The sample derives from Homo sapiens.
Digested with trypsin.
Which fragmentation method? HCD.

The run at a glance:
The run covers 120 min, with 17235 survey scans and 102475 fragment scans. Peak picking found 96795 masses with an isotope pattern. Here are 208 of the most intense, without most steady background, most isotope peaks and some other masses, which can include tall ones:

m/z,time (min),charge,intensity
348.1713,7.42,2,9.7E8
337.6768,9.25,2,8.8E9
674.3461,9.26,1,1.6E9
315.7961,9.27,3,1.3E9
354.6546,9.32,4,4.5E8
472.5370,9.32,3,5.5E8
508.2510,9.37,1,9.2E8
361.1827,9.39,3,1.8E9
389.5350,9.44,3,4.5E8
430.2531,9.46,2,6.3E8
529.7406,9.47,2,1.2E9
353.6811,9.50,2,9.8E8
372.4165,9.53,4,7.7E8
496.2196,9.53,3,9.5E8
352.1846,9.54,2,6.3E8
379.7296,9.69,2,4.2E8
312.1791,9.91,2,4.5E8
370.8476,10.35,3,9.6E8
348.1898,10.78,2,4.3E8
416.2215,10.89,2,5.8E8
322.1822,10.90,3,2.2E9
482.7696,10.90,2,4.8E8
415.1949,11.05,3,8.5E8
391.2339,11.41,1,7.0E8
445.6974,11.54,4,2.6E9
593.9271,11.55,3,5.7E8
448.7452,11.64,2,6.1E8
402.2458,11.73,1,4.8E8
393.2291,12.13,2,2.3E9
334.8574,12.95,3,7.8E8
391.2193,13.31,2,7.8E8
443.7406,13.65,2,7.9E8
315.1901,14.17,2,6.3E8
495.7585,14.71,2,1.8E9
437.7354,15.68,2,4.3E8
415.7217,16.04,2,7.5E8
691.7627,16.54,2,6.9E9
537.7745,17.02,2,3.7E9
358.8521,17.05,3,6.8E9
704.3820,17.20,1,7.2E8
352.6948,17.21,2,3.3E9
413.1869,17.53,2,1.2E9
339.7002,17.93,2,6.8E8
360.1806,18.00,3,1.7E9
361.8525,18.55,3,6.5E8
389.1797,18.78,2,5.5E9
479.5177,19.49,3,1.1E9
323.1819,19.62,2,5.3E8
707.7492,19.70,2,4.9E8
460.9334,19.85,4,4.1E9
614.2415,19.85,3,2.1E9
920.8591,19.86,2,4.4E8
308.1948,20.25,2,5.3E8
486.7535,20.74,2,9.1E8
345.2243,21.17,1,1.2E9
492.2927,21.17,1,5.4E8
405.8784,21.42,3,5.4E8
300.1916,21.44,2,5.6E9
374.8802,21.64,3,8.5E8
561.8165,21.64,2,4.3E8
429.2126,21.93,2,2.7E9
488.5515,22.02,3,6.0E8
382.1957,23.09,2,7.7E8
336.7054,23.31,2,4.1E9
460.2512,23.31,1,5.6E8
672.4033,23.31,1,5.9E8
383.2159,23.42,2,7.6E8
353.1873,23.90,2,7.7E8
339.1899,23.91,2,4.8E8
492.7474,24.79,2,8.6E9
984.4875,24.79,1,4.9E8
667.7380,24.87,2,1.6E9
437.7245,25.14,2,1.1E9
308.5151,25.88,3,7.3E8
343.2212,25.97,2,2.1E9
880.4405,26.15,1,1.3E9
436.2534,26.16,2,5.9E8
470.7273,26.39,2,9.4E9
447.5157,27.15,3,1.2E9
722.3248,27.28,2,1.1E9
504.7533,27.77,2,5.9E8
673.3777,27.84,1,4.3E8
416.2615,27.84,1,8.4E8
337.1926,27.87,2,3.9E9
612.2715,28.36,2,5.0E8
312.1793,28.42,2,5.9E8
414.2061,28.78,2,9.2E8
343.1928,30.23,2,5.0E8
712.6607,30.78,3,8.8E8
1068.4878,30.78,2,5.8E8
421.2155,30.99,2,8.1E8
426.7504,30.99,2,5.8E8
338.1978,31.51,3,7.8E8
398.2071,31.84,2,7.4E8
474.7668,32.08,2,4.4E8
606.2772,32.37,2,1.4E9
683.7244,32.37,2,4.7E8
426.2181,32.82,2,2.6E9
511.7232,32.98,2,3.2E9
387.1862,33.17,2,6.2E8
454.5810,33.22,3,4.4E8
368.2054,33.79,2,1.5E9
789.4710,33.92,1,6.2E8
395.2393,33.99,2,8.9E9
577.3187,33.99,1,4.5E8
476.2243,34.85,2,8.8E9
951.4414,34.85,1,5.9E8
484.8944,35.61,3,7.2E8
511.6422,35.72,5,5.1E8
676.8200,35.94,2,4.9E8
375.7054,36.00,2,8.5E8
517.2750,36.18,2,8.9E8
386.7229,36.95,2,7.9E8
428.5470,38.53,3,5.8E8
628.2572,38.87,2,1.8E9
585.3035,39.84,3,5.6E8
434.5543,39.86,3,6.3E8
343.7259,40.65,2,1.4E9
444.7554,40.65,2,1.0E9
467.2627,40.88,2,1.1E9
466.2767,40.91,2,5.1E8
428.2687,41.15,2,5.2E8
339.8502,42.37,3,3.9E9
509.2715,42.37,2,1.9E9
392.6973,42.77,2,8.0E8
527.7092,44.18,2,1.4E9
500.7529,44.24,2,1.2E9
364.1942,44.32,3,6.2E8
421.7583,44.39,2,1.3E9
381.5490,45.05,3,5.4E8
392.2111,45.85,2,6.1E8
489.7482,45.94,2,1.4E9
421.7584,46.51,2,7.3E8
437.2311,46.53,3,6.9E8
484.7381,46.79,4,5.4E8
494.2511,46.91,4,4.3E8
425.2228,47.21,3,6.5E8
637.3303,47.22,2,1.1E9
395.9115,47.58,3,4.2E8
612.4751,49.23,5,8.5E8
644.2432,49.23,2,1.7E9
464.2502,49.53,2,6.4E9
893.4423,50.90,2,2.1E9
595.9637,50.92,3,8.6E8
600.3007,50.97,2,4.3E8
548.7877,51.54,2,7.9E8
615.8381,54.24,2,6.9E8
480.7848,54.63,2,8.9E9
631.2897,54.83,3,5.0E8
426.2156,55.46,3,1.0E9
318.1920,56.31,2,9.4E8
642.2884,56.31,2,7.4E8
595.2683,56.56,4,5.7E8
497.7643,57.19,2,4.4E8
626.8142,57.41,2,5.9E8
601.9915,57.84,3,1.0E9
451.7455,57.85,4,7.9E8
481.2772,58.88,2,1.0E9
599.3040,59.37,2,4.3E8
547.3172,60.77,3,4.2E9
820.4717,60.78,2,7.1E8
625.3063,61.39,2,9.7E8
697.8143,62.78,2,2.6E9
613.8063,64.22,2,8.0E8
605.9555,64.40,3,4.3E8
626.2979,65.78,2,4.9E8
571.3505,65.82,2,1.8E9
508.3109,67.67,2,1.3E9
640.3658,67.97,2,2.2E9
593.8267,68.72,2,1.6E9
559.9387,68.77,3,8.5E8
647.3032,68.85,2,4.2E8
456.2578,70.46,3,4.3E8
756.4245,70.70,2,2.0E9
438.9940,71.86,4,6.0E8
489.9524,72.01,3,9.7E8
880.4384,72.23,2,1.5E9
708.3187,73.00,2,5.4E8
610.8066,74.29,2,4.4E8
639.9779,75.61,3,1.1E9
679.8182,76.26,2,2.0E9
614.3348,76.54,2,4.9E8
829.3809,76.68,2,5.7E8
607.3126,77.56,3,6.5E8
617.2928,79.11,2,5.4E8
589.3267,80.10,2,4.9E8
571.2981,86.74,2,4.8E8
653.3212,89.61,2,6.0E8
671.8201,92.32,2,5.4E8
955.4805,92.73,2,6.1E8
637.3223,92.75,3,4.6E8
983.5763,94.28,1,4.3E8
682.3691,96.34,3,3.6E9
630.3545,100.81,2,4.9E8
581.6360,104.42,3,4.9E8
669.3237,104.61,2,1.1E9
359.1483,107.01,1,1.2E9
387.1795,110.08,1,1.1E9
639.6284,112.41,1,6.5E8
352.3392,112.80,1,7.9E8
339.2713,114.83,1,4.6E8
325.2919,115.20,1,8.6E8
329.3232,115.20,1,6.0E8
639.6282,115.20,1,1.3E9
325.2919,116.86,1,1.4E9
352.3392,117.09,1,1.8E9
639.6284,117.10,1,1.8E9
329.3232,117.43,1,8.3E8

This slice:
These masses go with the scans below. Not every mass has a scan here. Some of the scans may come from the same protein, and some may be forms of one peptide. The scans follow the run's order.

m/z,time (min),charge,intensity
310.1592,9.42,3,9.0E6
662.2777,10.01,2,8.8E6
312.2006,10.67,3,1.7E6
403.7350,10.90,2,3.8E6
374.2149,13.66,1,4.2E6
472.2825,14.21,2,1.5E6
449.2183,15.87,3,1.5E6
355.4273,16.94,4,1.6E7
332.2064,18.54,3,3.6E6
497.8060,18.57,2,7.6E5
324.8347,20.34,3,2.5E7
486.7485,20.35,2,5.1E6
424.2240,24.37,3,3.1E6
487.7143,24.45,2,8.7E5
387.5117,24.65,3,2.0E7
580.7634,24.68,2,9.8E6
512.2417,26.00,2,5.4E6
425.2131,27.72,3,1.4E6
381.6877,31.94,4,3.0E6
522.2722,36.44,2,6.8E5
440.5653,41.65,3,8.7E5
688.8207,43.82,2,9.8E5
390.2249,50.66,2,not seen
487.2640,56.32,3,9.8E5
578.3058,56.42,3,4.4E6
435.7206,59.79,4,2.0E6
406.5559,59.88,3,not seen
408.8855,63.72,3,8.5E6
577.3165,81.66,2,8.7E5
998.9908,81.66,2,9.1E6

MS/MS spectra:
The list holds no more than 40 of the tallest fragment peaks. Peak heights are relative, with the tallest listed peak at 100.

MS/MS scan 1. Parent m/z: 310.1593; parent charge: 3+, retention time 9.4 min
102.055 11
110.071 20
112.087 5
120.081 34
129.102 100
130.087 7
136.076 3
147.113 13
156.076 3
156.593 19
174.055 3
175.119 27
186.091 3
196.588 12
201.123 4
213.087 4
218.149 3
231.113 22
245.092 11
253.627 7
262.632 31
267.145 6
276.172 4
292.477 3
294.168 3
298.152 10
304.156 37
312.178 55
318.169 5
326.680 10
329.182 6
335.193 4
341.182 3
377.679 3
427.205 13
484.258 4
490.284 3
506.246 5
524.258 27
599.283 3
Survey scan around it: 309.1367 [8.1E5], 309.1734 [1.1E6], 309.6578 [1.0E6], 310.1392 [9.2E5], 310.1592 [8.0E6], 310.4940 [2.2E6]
Marked peaks:
312.18  y2+
304.16  p-H2O+++
120.08  F immonium
262.63  y4++
175.12  y1+
524.26  y4+
110.07  H immonium
156.59  y2++
427.21  y3+
102.06  a1+
326.68  y5++
253.63  y4-H2O++
267.15  y6+++
318.17  y5-NH3++
506.25  y4-H2O+
112.09  R-NH3 immonium
484.26  b4-H2O+
213.09  internal PD
276.17  internal FK
377.68  b6++
599.28  b5-H2O+
294.17  y2-H2O+
341.18  internal KPD
Top candidate: EFKPDHR
Est. probability: 0.99
Not ruled out: -

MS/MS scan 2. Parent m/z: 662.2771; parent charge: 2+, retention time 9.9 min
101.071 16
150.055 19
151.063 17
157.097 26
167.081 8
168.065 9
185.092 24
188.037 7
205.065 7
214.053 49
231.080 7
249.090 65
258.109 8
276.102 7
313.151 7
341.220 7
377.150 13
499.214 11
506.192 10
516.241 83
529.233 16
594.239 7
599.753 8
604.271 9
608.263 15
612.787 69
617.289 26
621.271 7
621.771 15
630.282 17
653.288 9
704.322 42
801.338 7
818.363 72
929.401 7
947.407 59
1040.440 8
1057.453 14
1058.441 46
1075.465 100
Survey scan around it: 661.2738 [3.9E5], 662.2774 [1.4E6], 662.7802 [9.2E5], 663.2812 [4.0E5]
Marked peaks:
1075.47  y9+
516.24  y4+
818.36  y7+
249.09  b2+
947.41  y8+
1058.44  y9-NH3+
704.32  y6+
617.29  y5+
185.09  b2-CH4SO+
630.28  p-CH4SO++
101.07  Q immonium
529.23  y9-H2O++
1057.45  y9-H2O+
377.15  b3+
499.21  y4-NH3+
506.19  b4+
258.11  internal QE
313.15  b3-CH4SO+
276.10  internal M[Oxidation]Q
801.34  y7-NH3+
231.08  b2-H2O+
929.40  y8-H2O+
Top candidate: TM[Oxidation]QENSTPRED
Est. probability: 0.99
Not ruled out: -

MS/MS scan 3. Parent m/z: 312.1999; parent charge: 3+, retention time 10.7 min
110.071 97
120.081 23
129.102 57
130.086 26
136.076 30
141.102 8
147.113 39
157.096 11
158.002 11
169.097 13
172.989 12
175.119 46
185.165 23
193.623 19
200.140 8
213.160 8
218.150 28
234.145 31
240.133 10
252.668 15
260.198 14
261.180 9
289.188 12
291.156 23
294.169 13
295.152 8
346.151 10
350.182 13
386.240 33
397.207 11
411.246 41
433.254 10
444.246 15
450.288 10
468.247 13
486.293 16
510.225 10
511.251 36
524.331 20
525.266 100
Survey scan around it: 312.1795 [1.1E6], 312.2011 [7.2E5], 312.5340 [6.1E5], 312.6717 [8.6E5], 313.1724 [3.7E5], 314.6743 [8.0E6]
Marked peaks:
110.07  H immonium
129.10  y1-H2O+
147.11  y1+
386.24  y4+
218.15  y2+
130.09  y1-NH3+
193.62  y4++
289.19  y3+
433.25  b4-NH3+
240.13  internal PAA
200.14  y2-H2O+
Top candidate: KLHAVPAAK
Est. probability: 0.99
Not ruled out: -

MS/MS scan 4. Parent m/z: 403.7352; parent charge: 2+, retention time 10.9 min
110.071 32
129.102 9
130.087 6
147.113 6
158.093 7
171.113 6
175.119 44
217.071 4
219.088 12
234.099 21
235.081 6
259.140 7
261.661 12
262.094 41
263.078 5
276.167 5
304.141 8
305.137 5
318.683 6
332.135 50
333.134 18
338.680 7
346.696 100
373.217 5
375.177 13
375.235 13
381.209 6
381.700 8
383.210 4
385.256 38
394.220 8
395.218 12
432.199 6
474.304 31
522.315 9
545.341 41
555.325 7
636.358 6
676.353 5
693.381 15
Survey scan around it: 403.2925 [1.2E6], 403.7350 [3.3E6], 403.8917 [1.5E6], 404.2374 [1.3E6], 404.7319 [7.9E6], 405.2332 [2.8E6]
Marked peaks:
175.12  y1+
385.26  y3+
110.07  H immonium
693.38  y6+
261.66  y4++
522.32  y4+
338.68  y6-NH3++
158.09  y1-NH3+
171.11  b2+
318.68  y5++
636.36  y5+
676.35  y6-NH3+
Top candidate: LGNHPIR
Est. probability: 0.99
Not ruled out: -

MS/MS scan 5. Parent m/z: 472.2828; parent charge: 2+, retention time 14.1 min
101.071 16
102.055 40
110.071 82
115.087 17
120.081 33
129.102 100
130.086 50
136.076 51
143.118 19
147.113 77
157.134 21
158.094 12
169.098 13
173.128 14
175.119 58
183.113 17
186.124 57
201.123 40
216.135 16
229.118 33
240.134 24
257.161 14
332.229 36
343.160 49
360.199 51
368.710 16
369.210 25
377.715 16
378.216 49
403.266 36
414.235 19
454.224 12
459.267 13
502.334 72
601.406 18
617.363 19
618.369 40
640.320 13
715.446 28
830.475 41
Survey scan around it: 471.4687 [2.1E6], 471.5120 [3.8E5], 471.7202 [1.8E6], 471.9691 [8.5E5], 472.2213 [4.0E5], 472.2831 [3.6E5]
Marked peaks:
129.10  y1-H2O+
147.11  y1+
502.33  y4+
130.09  y1-NH3+
343.16  b3+
830.48  y7+
201.12  a2+
403.27  y3+
332.23  y2+
229.12  b2+
715.45  y6+
601.41  y5+
Top candidate: LDNVVAK[Carbamidomethyl]K
Est. probability: 0.90
Not ruled out: -

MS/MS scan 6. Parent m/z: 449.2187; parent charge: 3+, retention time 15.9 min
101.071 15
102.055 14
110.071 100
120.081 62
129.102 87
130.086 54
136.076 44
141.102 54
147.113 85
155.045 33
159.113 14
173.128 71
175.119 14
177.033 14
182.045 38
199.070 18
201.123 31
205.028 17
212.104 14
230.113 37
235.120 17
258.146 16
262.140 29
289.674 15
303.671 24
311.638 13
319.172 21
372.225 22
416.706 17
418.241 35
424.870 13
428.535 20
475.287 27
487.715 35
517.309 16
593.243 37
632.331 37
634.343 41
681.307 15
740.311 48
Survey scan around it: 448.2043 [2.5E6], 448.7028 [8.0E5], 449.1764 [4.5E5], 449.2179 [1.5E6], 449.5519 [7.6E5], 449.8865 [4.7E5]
Marked peaks:
110.07  H immonium
129.10  y1-H2O+
147.11  y1+
120.08  F immonium
130.09  y1-NH3+
740.31  y6+
593.24  y5+
487.72  y8++
262.14  y2+
303.67  b5++
372.23  b3+
102.06  E immonium
Top candidate: K[Carbamidomethyl]SVPHFSDEDK
Est. probability: 0.65
Not ruled out: [Carbamidomethyl]-KSVPHFSDEDK - 0.10
The doubt is over which residue is modified.

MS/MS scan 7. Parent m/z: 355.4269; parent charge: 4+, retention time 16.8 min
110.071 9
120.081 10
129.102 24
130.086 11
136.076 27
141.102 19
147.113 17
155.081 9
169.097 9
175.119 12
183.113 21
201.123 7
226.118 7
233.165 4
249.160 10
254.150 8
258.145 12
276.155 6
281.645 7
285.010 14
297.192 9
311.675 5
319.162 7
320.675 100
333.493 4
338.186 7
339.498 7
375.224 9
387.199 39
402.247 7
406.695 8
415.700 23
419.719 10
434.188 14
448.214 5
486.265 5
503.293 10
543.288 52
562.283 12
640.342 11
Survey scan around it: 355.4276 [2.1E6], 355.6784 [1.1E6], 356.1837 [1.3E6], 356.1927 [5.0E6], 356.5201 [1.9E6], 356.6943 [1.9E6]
Marked peaks: no assignments
Top candidate: unassigned

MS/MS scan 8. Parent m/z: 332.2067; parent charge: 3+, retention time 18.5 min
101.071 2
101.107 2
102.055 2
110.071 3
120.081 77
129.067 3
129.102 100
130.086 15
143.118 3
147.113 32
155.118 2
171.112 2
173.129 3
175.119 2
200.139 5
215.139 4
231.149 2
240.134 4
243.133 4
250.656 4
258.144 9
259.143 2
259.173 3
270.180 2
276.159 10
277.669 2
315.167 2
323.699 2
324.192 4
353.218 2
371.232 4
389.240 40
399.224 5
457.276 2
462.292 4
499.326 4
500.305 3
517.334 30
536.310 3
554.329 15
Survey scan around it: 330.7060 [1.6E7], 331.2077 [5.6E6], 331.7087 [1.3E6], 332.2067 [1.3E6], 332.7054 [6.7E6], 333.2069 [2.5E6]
Marked peaks:
129.10  y1-H2O+
389.24  b9++
147.11  y1+
130.09  y1-NH3+
554.33  y6+
200.14  y2-H2O+
462.29  y10++
240.13  internal PAA
129.07  b2+
457.28  y5+
101.07  a2+
277.67  y6++
101.11  K immonium
Top candidate: AGLAKPPAAAK
Est. probability: 0.99
Not ruled out: -

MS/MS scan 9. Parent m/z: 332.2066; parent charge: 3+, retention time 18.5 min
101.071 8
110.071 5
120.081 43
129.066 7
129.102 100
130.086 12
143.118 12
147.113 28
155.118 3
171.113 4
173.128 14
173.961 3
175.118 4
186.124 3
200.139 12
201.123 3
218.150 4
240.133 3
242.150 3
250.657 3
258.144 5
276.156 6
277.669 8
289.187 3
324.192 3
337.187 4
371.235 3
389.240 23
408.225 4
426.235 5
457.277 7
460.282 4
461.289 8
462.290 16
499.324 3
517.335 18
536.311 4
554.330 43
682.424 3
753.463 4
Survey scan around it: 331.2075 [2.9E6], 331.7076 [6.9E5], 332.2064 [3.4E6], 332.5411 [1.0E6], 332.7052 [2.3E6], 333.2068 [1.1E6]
The same precursor as scan 8 and at about the same time. The peaks in common include scan 8's b2+, y1+, y5+, y6+, y6++ and y10++.
Marked peaks:
129.10  y1-H2O+
554.33  y6+
147.11  y1+
462.29  y10++
130.09  y1-NH3+
200.14  y2-H2O+
277.67  y6++
101.07  a2+
129.07  b2+
457.28  y5+
753.46  y8+
218.15  y2+
408.23  internal PPAAA
337.19  internal PPAA
201.12  y2-NH3+
240.13  internal PAA
682.42  y7+
242.15  b3+
289.19  y3+
Top candidate: AGLAKPPAAAK
Est. probability: 0.99
Not ruled out: -

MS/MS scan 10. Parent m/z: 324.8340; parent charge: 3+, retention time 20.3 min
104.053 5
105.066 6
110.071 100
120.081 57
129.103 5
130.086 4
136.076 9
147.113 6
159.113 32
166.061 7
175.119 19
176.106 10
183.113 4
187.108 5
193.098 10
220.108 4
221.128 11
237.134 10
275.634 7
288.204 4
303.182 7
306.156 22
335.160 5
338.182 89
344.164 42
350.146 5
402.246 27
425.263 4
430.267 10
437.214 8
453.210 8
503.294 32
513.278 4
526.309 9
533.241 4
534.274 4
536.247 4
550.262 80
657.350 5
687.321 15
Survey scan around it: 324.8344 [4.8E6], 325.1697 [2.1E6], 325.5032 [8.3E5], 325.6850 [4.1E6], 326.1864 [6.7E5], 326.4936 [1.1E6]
Marked peaks:
110.07  H immonium
338.18  y2+
550.26  y4+
344.16  y5++
159.11  a2+
175.12  y1+
687.32  y5+
237.13  internal VH
136.08  Y immonium
437.21  y7++
453.21  y3+
275.63  y4++
187.11  b2+
350.15  internal HPD
335.16  y5-H2O++
533.24  y4-NH3+
Top candidate: VSVHPDYR
Est. probability: 0.99
Not ruled out: -

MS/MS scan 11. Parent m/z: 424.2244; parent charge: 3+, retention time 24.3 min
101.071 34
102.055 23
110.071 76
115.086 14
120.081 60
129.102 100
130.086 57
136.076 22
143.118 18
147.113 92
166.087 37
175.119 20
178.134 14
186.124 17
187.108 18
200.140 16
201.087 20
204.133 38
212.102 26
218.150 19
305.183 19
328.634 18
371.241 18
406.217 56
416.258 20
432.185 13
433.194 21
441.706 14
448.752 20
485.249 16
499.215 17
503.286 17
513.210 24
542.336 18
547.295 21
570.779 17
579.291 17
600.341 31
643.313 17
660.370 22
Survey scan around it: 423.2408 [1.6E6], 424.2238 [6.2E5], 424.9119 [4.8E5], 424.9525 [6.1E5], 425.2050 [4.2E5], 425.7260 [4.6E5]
Marked peaks:
129.10  y1-H2O+
147.11  y1+
110.07  H immonium
130.09  y1-NH3+
204.13  y2+
101.07  Q immonium
660.37  y6+
547.30  y10-CH4SO++
448.75  y8++
305.18  y3+
187.11  y2-NH3+
186.12  y2-H2O+
579.29  y10++
570.78  y10-NH3++
200.14  a2+
Top candidate: LNM[Oxidation]HVNIQTGK
Est. probability: 0.99
Not ruled out: -

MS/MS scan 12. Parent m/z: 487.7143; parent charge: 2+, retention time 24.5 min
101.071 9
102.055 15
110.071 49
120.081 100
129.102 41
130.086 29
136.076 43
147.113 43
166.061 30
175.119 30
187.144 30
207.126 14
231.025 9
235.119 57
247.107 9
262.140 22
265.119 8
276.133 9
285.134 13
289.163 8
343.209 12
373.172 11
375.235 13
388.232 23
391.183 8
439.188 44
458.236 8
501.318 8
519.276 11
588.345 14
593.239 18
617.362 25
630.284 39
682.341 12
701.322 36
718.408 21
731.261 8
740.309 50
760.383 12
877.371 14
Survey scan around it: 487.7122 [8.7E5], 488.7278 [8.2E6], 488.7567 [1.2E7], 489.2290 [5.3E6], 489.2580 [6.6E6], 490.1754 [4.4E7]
Marked peaks:
120.08  F immonium
235.12  b2+
740.31  y6+
110.07  H immonium
439.19  y7++
147.11  y1+
129.10  y1-H2O+
130.09  y1-NH3+
262.14  y2+
593.24  y5+
102.06  E immonium
877.37  y7+
207.13  a2+
285.13  internal HF
373.17  y3-H2O+
391.18  y3+
Top candidate: PHFSDEDK
Est. probability: 0.99
Not ruled out: -

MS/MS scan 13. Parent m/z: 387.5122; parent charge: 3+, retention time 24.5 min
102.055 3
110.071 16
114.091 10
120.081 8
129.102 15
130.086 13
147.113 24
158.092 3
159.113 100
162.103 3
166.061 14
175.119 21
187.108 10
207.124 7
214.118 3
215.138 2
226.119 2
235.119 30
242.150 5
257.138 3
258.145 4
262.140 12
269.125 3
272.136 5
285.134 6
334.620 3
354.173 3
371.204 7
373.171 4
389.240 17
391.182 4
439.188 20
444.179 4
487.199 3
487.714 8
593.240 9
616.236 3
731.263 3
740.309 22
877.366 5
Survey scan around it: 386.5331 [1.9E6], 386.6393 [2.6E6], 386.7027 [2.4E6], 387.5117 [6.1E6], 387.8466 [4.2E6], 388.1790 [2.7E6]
Compared with scan 12, the neutral mass is about 186.10 Da heavier. Shared peaks include scan 12's y1+, y2+, y3+, y5+, y6+, y7+ and y7++.
Marked peaks:
159.11  a2+
235.12  internal PH
147.11  y1+
740.31  y6+
439.19  y7++
110.07  H immonium
129.10  y1-H2O+
130.09  y1-NH3+
262.14  y2+
187.11  b2+
593.24  y5+
120.08  F immonium
487.71  y8++
207.12  internal PH-CO
285.13  internal HF
877.37  y7+
373.17  y3-H2O+
391.18  y3+
257.14  internal HF-CO
102.06  E immonium
Top candidate: SVPHFSDEDK
Est. probability: 0.99
Not ruled out: -

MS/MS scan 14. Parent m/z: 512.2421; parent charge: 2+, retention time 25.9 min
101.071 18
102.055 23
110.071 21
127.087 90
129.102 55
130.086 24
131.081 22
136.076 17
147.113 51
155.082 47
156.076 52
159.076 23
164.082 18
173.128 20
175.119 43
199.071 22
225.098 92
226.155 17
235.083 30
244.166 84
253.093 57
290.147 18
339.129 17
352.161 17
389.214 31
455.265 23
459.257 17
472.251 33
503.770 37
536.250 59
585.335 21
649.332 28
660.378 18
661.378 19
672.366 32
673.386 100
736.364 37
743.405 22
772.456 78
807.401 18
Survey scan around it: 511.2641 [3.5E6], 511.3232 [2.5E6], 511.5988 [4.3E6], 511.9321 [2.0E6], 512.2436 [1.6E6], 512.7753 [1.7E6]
Marked peaks:
536.25  y4+
175.12  y1+
736.36  y6+
472.25  y4-CH4SO+
672.37  y6-CH4SO+
389.21  y3+
649.33  y5+
102.06  a1+
199.07  b2-H2O+
743.41  y7-CH4SO+
585.34  y5-CH4SO+
807.40  y7+
290.15  y2+
Top candidate: ESASLM[Oxidation]VDR
Est. probability: 0.99
Not ruled out: -

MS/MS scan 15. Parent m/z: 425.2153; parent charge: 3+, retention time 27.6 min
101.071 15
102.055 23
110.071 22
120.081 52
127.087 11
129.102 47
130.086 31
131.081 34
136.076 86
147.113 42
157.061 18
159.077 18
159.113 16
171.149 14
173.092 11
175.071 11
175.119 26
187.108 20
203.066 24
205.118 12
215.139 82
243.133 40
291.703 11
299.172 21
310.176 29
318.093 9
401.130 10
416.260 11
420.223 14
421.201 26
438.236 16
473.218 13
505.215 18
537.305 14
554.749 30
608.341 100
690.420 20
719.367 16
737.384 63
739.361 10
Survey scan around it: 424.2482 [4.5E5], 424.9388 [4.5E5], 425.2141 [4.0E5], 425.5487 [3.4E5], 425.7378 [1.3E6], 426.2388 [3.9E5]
Marked peaks:
120.08  F immonium
129.10  y1-H2O+
147.11  y1+
131.08  y2++
130.09  y1-NH3+
110.07  H immonium
187.11  b2+
159.11  a2+
101.07  Q immonium
Top candidate: VSDHIQWFNK
Est. probability: 0.90
Not ruled out: -

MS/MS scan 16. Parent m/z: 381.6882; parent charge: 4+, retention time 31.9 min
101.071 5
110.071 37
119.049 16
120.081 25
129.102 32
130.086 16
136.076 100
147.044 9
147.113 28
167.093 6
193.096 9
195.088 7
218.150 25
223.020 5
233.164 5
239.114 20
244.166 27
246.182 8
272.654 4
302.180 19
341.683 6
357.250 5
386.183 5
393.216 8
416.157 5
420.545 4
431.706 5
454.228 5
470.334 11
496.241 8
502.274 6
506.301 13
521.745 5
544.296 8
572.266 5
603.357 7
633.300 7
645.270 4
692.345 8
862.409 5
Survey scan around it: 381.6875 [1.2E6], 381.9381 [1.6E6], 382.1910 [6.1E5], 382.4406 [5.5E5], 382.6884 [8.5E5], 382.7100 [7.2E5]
Marked peaks:
136.08  Y immonium
110.07  H immonium
129.10  y1-H2O+
147.11  y1+
120.08  F immonium
218.15  y2+
239.11  internal TH
130.09  y1-NH3+
496.24  y4+
633.30  y5+
167.09  y3++
101.07  Q immonium
386.18  internal THF
416.16  internal HYD
862.41  y7+
431.71  y7++
454.23  y11+++
420.55  y10+++
Top candidate: YTHFLTQHYDAK
Est. probability: 0.99
Not ruled out: -

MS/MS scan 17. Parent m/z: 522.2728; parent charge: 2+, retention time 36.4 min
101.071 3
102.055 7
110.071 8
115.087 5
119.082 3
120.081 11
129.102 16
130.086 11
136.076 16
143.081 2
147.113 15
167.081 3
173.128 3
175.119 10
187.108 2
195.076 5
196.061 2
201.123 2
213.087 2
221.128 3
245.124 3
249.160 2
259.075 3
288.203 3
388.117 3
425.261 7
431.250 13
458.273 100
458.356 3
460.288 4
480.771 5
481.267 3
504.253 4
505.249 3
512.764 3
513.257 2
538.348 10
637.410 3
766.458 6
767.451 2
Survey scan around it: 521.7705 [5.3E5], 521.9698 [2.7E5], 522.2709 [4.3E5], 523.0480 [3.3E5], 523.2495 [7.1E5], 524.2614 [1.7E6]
Marked peaks:
175.12  y1+
538.35  y4+
110.07  H immonium
425.26  y3+
102.06  a1+
766.46  y6+
259.08  b2-H2O+
637.41  y5+
288.20  y2+
388.12  b3-H2O+
512.76  p-H2O++
513.26  p-NH3++
213.09  b2-CH4SO+
Top candidate: EM[Oxidation]EVLHLR as its M+1 isotope
Est. probability: 0.99
Not ruled out: -

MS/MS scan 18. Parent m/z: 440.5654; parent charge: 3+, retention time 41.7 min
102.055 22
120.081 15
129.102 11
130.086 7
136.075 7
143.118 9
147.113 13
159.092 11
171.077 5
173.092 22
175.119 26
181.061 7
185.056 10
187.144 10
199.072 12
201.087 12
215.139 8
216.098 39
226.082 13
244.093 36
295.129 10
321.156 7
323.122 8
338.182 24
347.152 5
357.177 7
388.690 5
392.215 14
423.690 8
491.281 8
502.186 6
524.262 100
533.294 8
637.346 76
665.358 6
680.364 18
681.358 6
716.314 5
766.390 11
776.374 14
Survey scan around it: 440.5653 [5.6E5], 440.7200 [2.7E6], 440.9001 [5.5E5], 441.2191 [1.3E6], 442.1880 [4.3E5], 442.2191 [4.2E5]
Marked peaks:
392.22  y4+
147.11  y1+
129.10  y1-H2O+
159.09  y3-H2O++
491.28  y5+
130.09  y1-NH3+
502.19  b4+
716.31  b6+
Top candidate: DDDRITLVGSTK
Est. probability: 0.90
Not ruled out: -

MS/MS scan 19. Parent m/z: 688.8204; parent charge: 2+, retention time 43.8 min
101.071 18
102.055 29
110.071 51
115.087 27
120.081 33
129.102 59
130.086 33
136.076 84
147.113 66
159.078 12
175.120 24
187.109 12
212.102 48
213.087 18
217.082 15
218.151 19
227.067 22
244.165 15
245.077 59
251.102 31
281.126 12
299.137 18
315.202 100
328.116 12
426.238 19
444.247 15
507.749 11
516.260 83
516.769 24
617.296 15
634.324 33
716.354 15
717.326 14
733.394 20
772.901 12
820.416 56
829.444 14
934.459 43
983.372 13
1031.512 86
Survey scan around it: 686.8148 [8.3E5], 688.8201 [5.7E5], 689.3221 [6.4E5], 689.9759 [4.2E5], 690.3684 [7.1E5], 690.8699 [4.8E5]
Marked peaks:
315.20  y3+
1031.51  y9+
516.26  y9++
147.11  y1+
245.08  b2+
129.10  y1-H2O+
820.42  y7+
212.10  internal PN
934.46  y8+
130.09  y1-NH3+
634.32  y5+
102.06  a1+
227.07  b2-H2O+
733.39  y6+
218.15  y2+
426.24  y4-H2O+
299.14  internal PNS
617.30  y5-NH3+
716.35  y6-NH3+
217.08  a2+
444.25  y4+
328.12  b3-H2O+
187.11  internal SV
281.13  internal PNS-H2O
507.75  y9-NH3++
Top candidate: EDTPNSVW[Trp->Kynurenin]EPAK
Est. probability: 0.90
Not ruled out: -

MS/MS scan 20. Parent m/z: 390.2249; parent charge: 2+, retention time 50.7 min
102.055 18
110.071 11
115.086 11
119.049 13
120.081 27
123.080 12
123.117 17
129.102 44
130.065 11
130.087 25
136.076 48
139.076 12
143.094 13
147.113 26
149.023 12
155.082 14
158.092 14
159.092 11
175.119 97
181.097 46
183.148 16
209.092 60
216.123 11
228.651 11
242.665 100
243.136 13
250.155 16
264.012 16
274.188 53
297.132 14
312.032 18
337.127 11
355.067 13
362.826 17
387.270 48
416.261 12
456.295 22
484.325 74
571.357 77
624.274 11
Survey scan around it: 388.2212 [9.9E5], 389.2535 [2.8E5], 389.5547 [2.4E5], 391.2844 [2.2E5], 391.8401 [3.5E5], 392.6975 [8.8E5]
Marked peaks:
242.67  y4++
175.12  y1+
571.36  y5+
484.33  y4+
209.09  b2+
274.19  y2+
387.27  y3+
181.10  a2+
158.09  y1-NH3+
Top candidate: [Gln->pyro-Glu]-QPSPLVR
Est. probability: 0.99
Not ruled out: -

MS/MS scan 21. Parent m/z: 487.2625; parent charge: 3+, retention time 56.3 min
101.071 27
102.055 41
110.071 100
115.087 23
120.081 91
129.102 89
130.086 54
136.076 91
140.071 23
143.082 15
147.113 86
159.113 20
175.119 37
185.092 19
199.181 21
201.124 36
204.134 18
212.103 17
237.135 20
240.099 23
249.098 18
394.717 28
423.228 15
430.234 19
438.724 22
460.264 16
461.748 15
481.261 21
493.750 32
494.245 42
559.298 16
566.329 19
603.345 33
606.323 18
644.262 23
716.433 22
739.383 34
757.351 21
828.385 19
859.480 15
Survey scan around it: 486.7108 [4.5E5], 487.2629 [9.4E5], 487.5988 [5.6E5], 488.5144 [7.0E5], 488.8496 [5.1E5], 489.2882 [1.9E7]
Marked peaks:
110.07  H immonium
120.08  F immonium
129.10  y1-H2O+
147.11  y1+
130.09  y1-NH3+
494.25  y8-NH3++
739.38  y6+
101.07  a1+
438.72  y7++
481.26  p-H2O+++
566.33  b5-H2O+
212.10  b2-H2O+
559.30  y9++
Top candidate: QTLIQHFQAM[Oxidation]VK
Est. probability: 0.90
Not ruled out: -

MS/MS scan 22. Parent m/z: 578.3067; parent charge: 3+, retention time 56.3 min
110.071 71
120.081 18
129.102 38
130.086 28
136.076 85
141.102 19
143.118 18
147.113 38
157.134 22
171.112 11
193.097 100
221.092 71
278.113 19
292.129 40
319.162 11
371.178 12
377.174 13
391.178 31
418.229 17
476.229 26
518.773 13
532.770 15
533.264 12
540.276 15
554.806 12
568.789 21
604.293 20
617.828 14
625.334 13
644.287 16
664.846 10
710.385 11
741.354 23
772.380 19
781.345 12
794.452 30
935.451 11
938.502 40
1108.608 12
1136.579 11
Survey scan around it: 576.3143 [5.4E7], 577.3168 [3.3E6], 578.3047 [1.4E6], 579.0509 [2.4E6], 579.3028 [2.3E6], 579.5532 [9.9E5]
Marked peaks:
193.10  a2+
136.08  Y immonium
110.07  H immonium
221.09  b2+
938.50  y9+
292.13  b3+
129.10  y1-H2O+
147.11  y1+
794.45  y7+
130.09  y1-NH3+
278.11  internal GYG
143.12  internal IG-CO
554.81  y11++
1108.61  y11+
171.11  internal IG
664.85  y13++
Top candidate: GYAIGYGIGSPHAQTIK
Est. probability: 0.90
Not ruled out: -

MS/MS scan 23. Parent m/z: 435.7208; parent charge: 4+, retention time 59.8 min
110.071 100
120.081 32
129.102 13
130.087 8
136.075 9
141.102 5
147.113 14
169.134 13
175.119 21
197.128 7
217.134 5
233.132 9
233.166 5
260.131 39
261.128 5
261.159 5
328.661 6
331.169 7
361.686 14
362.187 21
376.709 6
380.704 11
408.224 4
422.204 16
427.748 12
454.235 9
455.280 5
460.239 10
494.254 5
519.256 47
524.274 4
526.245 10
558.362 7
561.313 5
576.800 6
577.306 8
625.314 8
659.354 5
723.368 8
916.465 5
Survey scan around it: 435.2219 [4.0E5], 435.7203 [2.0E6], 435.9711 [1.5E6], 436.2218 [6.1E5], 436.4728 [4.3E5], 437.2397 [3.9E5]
Marked peaks:
110.07  H immonium
519.26  y4+
260.13  y4++
120.08  F immonium
422.20  y3+
147.11  y1+
129.10  y1-H2O+
460.24  y11+++
233.13  a2+
130.09  y1-NH3+
577.31  y9++ isotope
197.13  b2-CH4SO+
576.80  y9++
328.66  y5++
261.13  b2+
261.16  internal FI
233.17  internal FI-CO
916.47  y7+
524.27  b5-CH4SO+
Top candidate: M[Oxidation]LTPEHVFIHPGW[Dioxidation]K
Est. probability: 0.85
Not ruled out: -

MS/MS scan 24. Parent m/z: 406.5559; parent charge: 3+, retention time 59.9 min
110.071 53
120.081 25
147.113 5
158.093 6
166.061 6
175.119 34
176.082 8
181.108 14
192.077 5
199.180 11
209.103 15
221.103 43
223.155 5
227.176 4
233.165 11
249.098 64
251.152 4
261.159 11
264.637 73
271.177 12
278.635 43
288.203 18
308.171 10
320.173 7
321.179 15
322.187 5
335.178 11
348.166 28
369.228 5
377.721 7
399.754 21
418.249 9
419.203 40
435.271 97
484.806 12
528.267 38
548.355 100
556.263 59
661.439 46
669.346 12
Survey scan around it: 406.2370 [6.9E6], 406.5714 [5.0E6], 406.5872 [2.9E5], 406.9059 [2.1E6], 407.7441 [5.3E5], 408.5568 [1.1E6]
Marked peaks:
435.27  y3+
556.26  b4+
110.07  H immonium
278.64  b4++
419.20  b3+
528.27  a4+
175.12  y1+
120.08  F immonium
669.35  b5+
335.18  b5++
418.25  y3-NH3+
158.09  y1-NH3+
322.19  y2+
Top candidate: RDFHINLFR
Est. probability: 0.99
Not ruled out: -

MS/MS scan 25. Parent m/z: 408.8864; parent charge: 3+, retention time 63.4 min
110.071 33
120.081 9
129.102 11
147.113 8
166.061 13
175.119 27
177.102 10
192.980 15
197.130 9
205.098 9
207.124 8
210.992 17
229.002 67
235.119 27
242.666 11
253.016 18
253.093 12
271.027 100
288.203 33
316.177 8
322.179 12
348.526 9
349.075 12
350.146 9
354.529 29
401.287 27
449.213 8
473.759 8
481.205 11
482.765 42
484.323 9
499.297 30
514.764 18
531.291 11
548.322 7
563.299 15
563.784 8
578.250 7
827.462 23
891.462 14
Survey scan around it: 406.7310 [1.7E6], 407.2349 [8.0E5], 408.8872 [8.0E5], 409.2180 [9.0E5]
Marked peaks:
482.77  y8-CH4SO++
110.07  H immonium
288.20  y2+
401.29  y3+
175.12  y1+
827.46  y7-CH4SO+
514.76  y8++
891.46  y7+
531.29  y4-NH3+
481.21  internal HDLD
484.32  y4-CH4SO+
350.15  internal PHD
197.13  b2+
316.18  b3-H2O+
449.21  b4+
548.32  y4+
Top candidate: VPHDLDM[Oxidation]LLR
Est. probability: 0.99
Not ruled out: -

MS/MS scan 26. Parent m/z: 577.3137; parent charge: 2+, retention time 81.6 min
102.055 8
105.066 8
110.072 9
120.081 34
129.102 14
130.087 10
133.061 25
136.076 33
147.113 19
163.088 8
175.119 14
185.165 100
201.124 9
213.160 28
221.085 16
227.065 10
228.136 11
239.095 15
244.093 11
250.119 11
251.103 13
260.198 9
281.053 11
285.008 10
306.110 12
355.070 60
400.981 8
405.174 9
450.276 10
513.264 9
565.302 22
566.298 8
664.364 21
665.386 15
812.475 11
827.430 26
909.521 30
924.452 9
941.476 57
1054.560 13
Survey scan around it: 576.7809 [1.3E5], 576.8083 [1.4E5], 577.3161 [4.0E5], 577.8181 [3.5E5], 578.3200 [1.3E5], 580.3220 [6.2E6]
Marked peaks:
185.17  a2+
941.48  y7+
136.08  Y immonium
213.16  b2+
827.43  y6+
565.30  y4+
664.36  y5+
147.11  y1+
129.10  y1-H2O+
1054.56  y8+
306.11  internal DW[Trp->Kynurenin]
228.14  internal LN
130.09  y1-NH3+
450.28  y3+
924.45  y7-NH3+
260.20  y2+
Top candidate: VLNYVDW[Trp->Kynurenin]IK
Est. probability: 0.90
Not ruled out: -

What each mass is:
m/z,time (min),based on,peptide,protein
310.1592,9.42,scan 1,EFKPDHR,FGFR1
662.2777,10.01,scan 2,TM[Oxidation]QENSTPRED,C1S
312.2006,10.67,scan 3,KLHAVPAAK,FGFR1
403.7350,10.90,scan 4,LGNHPIR,C1R
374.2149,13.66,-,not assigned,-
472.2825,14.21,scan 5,LDNVVAK[Carbamidomethyl]K,SCG5
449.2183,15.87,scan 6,K[Carbamidomethyl]SVPHFSDEDK (uncertain),"SCG5, if the peptide is right"
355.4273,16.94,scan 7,not assigned,-
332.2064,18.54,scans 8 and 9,AGLAKPPAAAK,AJAP1
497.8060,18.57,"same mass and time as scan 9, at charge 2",AGLAKPPAAAK,AJAP1
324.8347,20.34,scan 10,VSVHPDYR,C1R
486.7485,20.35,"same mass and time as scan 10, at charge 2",VSVHPDYR,C1R
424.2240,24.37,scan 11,LNM[Oxidation]HVNIQTGK,APLP2
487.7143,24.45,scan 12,PHFSDEDK,SCG5
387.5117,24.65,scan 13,SVPHFSDEDK,SCG5
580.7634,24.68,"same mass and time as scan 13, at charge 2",SVPHFSDEDK,SCG5
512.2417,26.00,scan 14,ESASLM[Oxidation]VDR,C2
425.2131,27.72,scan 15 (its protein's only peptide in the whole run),VSDHIQWFNK,ARHGAP11A (rests on one peptide)
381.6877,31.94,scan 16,YTHFLTQHYDAK,ANG
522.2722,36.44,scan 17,EM[Oxidation]EVLHLR as its M+1 isotope,FGFR1
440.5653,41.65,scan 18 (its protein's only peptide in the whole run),DDDRITLVGSTK,SCN4B (rests on one peptide)
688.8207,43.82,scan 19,EDTPNSVW[Trp->Kynurenin]EPAK,C1S
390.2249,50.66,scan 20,[Gln->pyro-Glu]-QPSPLVR,NEO1
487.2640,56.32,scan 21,QTLIQHFQAM[Oxidation]VK,APLP2
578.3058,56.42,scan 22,GYAIGYGIGSPHAQTIK,NEO1
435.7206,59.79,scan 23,M[Oxidation]LTPEHVFIHPGW[Dioxidation]K,C1S
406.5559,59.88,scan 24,RDFHINLFR,C2
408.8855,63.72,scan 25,VPHDLDM[Oxidation]LLR,PLTP
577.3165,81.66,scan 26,VLNYVDW[Trp->Kynurenin]IK,C1R
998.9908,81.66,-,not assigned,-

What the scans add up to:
- Scans 1, 3 and 17: 3 peptides of Fibroblast growth factor receptor 1 (FGFR1, P11362). These scans cover residues 164-172, 196-202 and 322-329 of its 822 residues.
- Scans 2, 19 and 23: 3 peptides of Complement C1s subcomponent (C1S, P09871). These scans cover residues 297-308, 502-515 and 678-688 of its 688 residues.
- Scans 4, 10 and 26: 3 peptides of Complement C1r subcomponent (C1R, P00736). These scans cover residues 532-538, 540-547 and 690-698 of its 705 residues.
- Scans 5, 12 and 13: 3 peptides of Neuroendocrine protein 7B2 (SCG5, P05408). These scans cover residues 192-209 of its 212 residues. Scan 6 may belong here too.
- Scans 11 and 21: 2 peptides of Amyloid beta precursor like protein 2 (APLP2, Q06481). These scans cover residues 59-69 and 428-439 of its 763 residues.
- Scans 14 and 24: 2 peptides of Complement C2 (C2, P06681). These scans cover residues 275-283 and 726-734 of its 752 residues.
- Scans 20 and 22: 2 peptides of Neogenin (NEO1, Q92859). These scans cover residues 254-260 and 770-786 of its 1461 residues.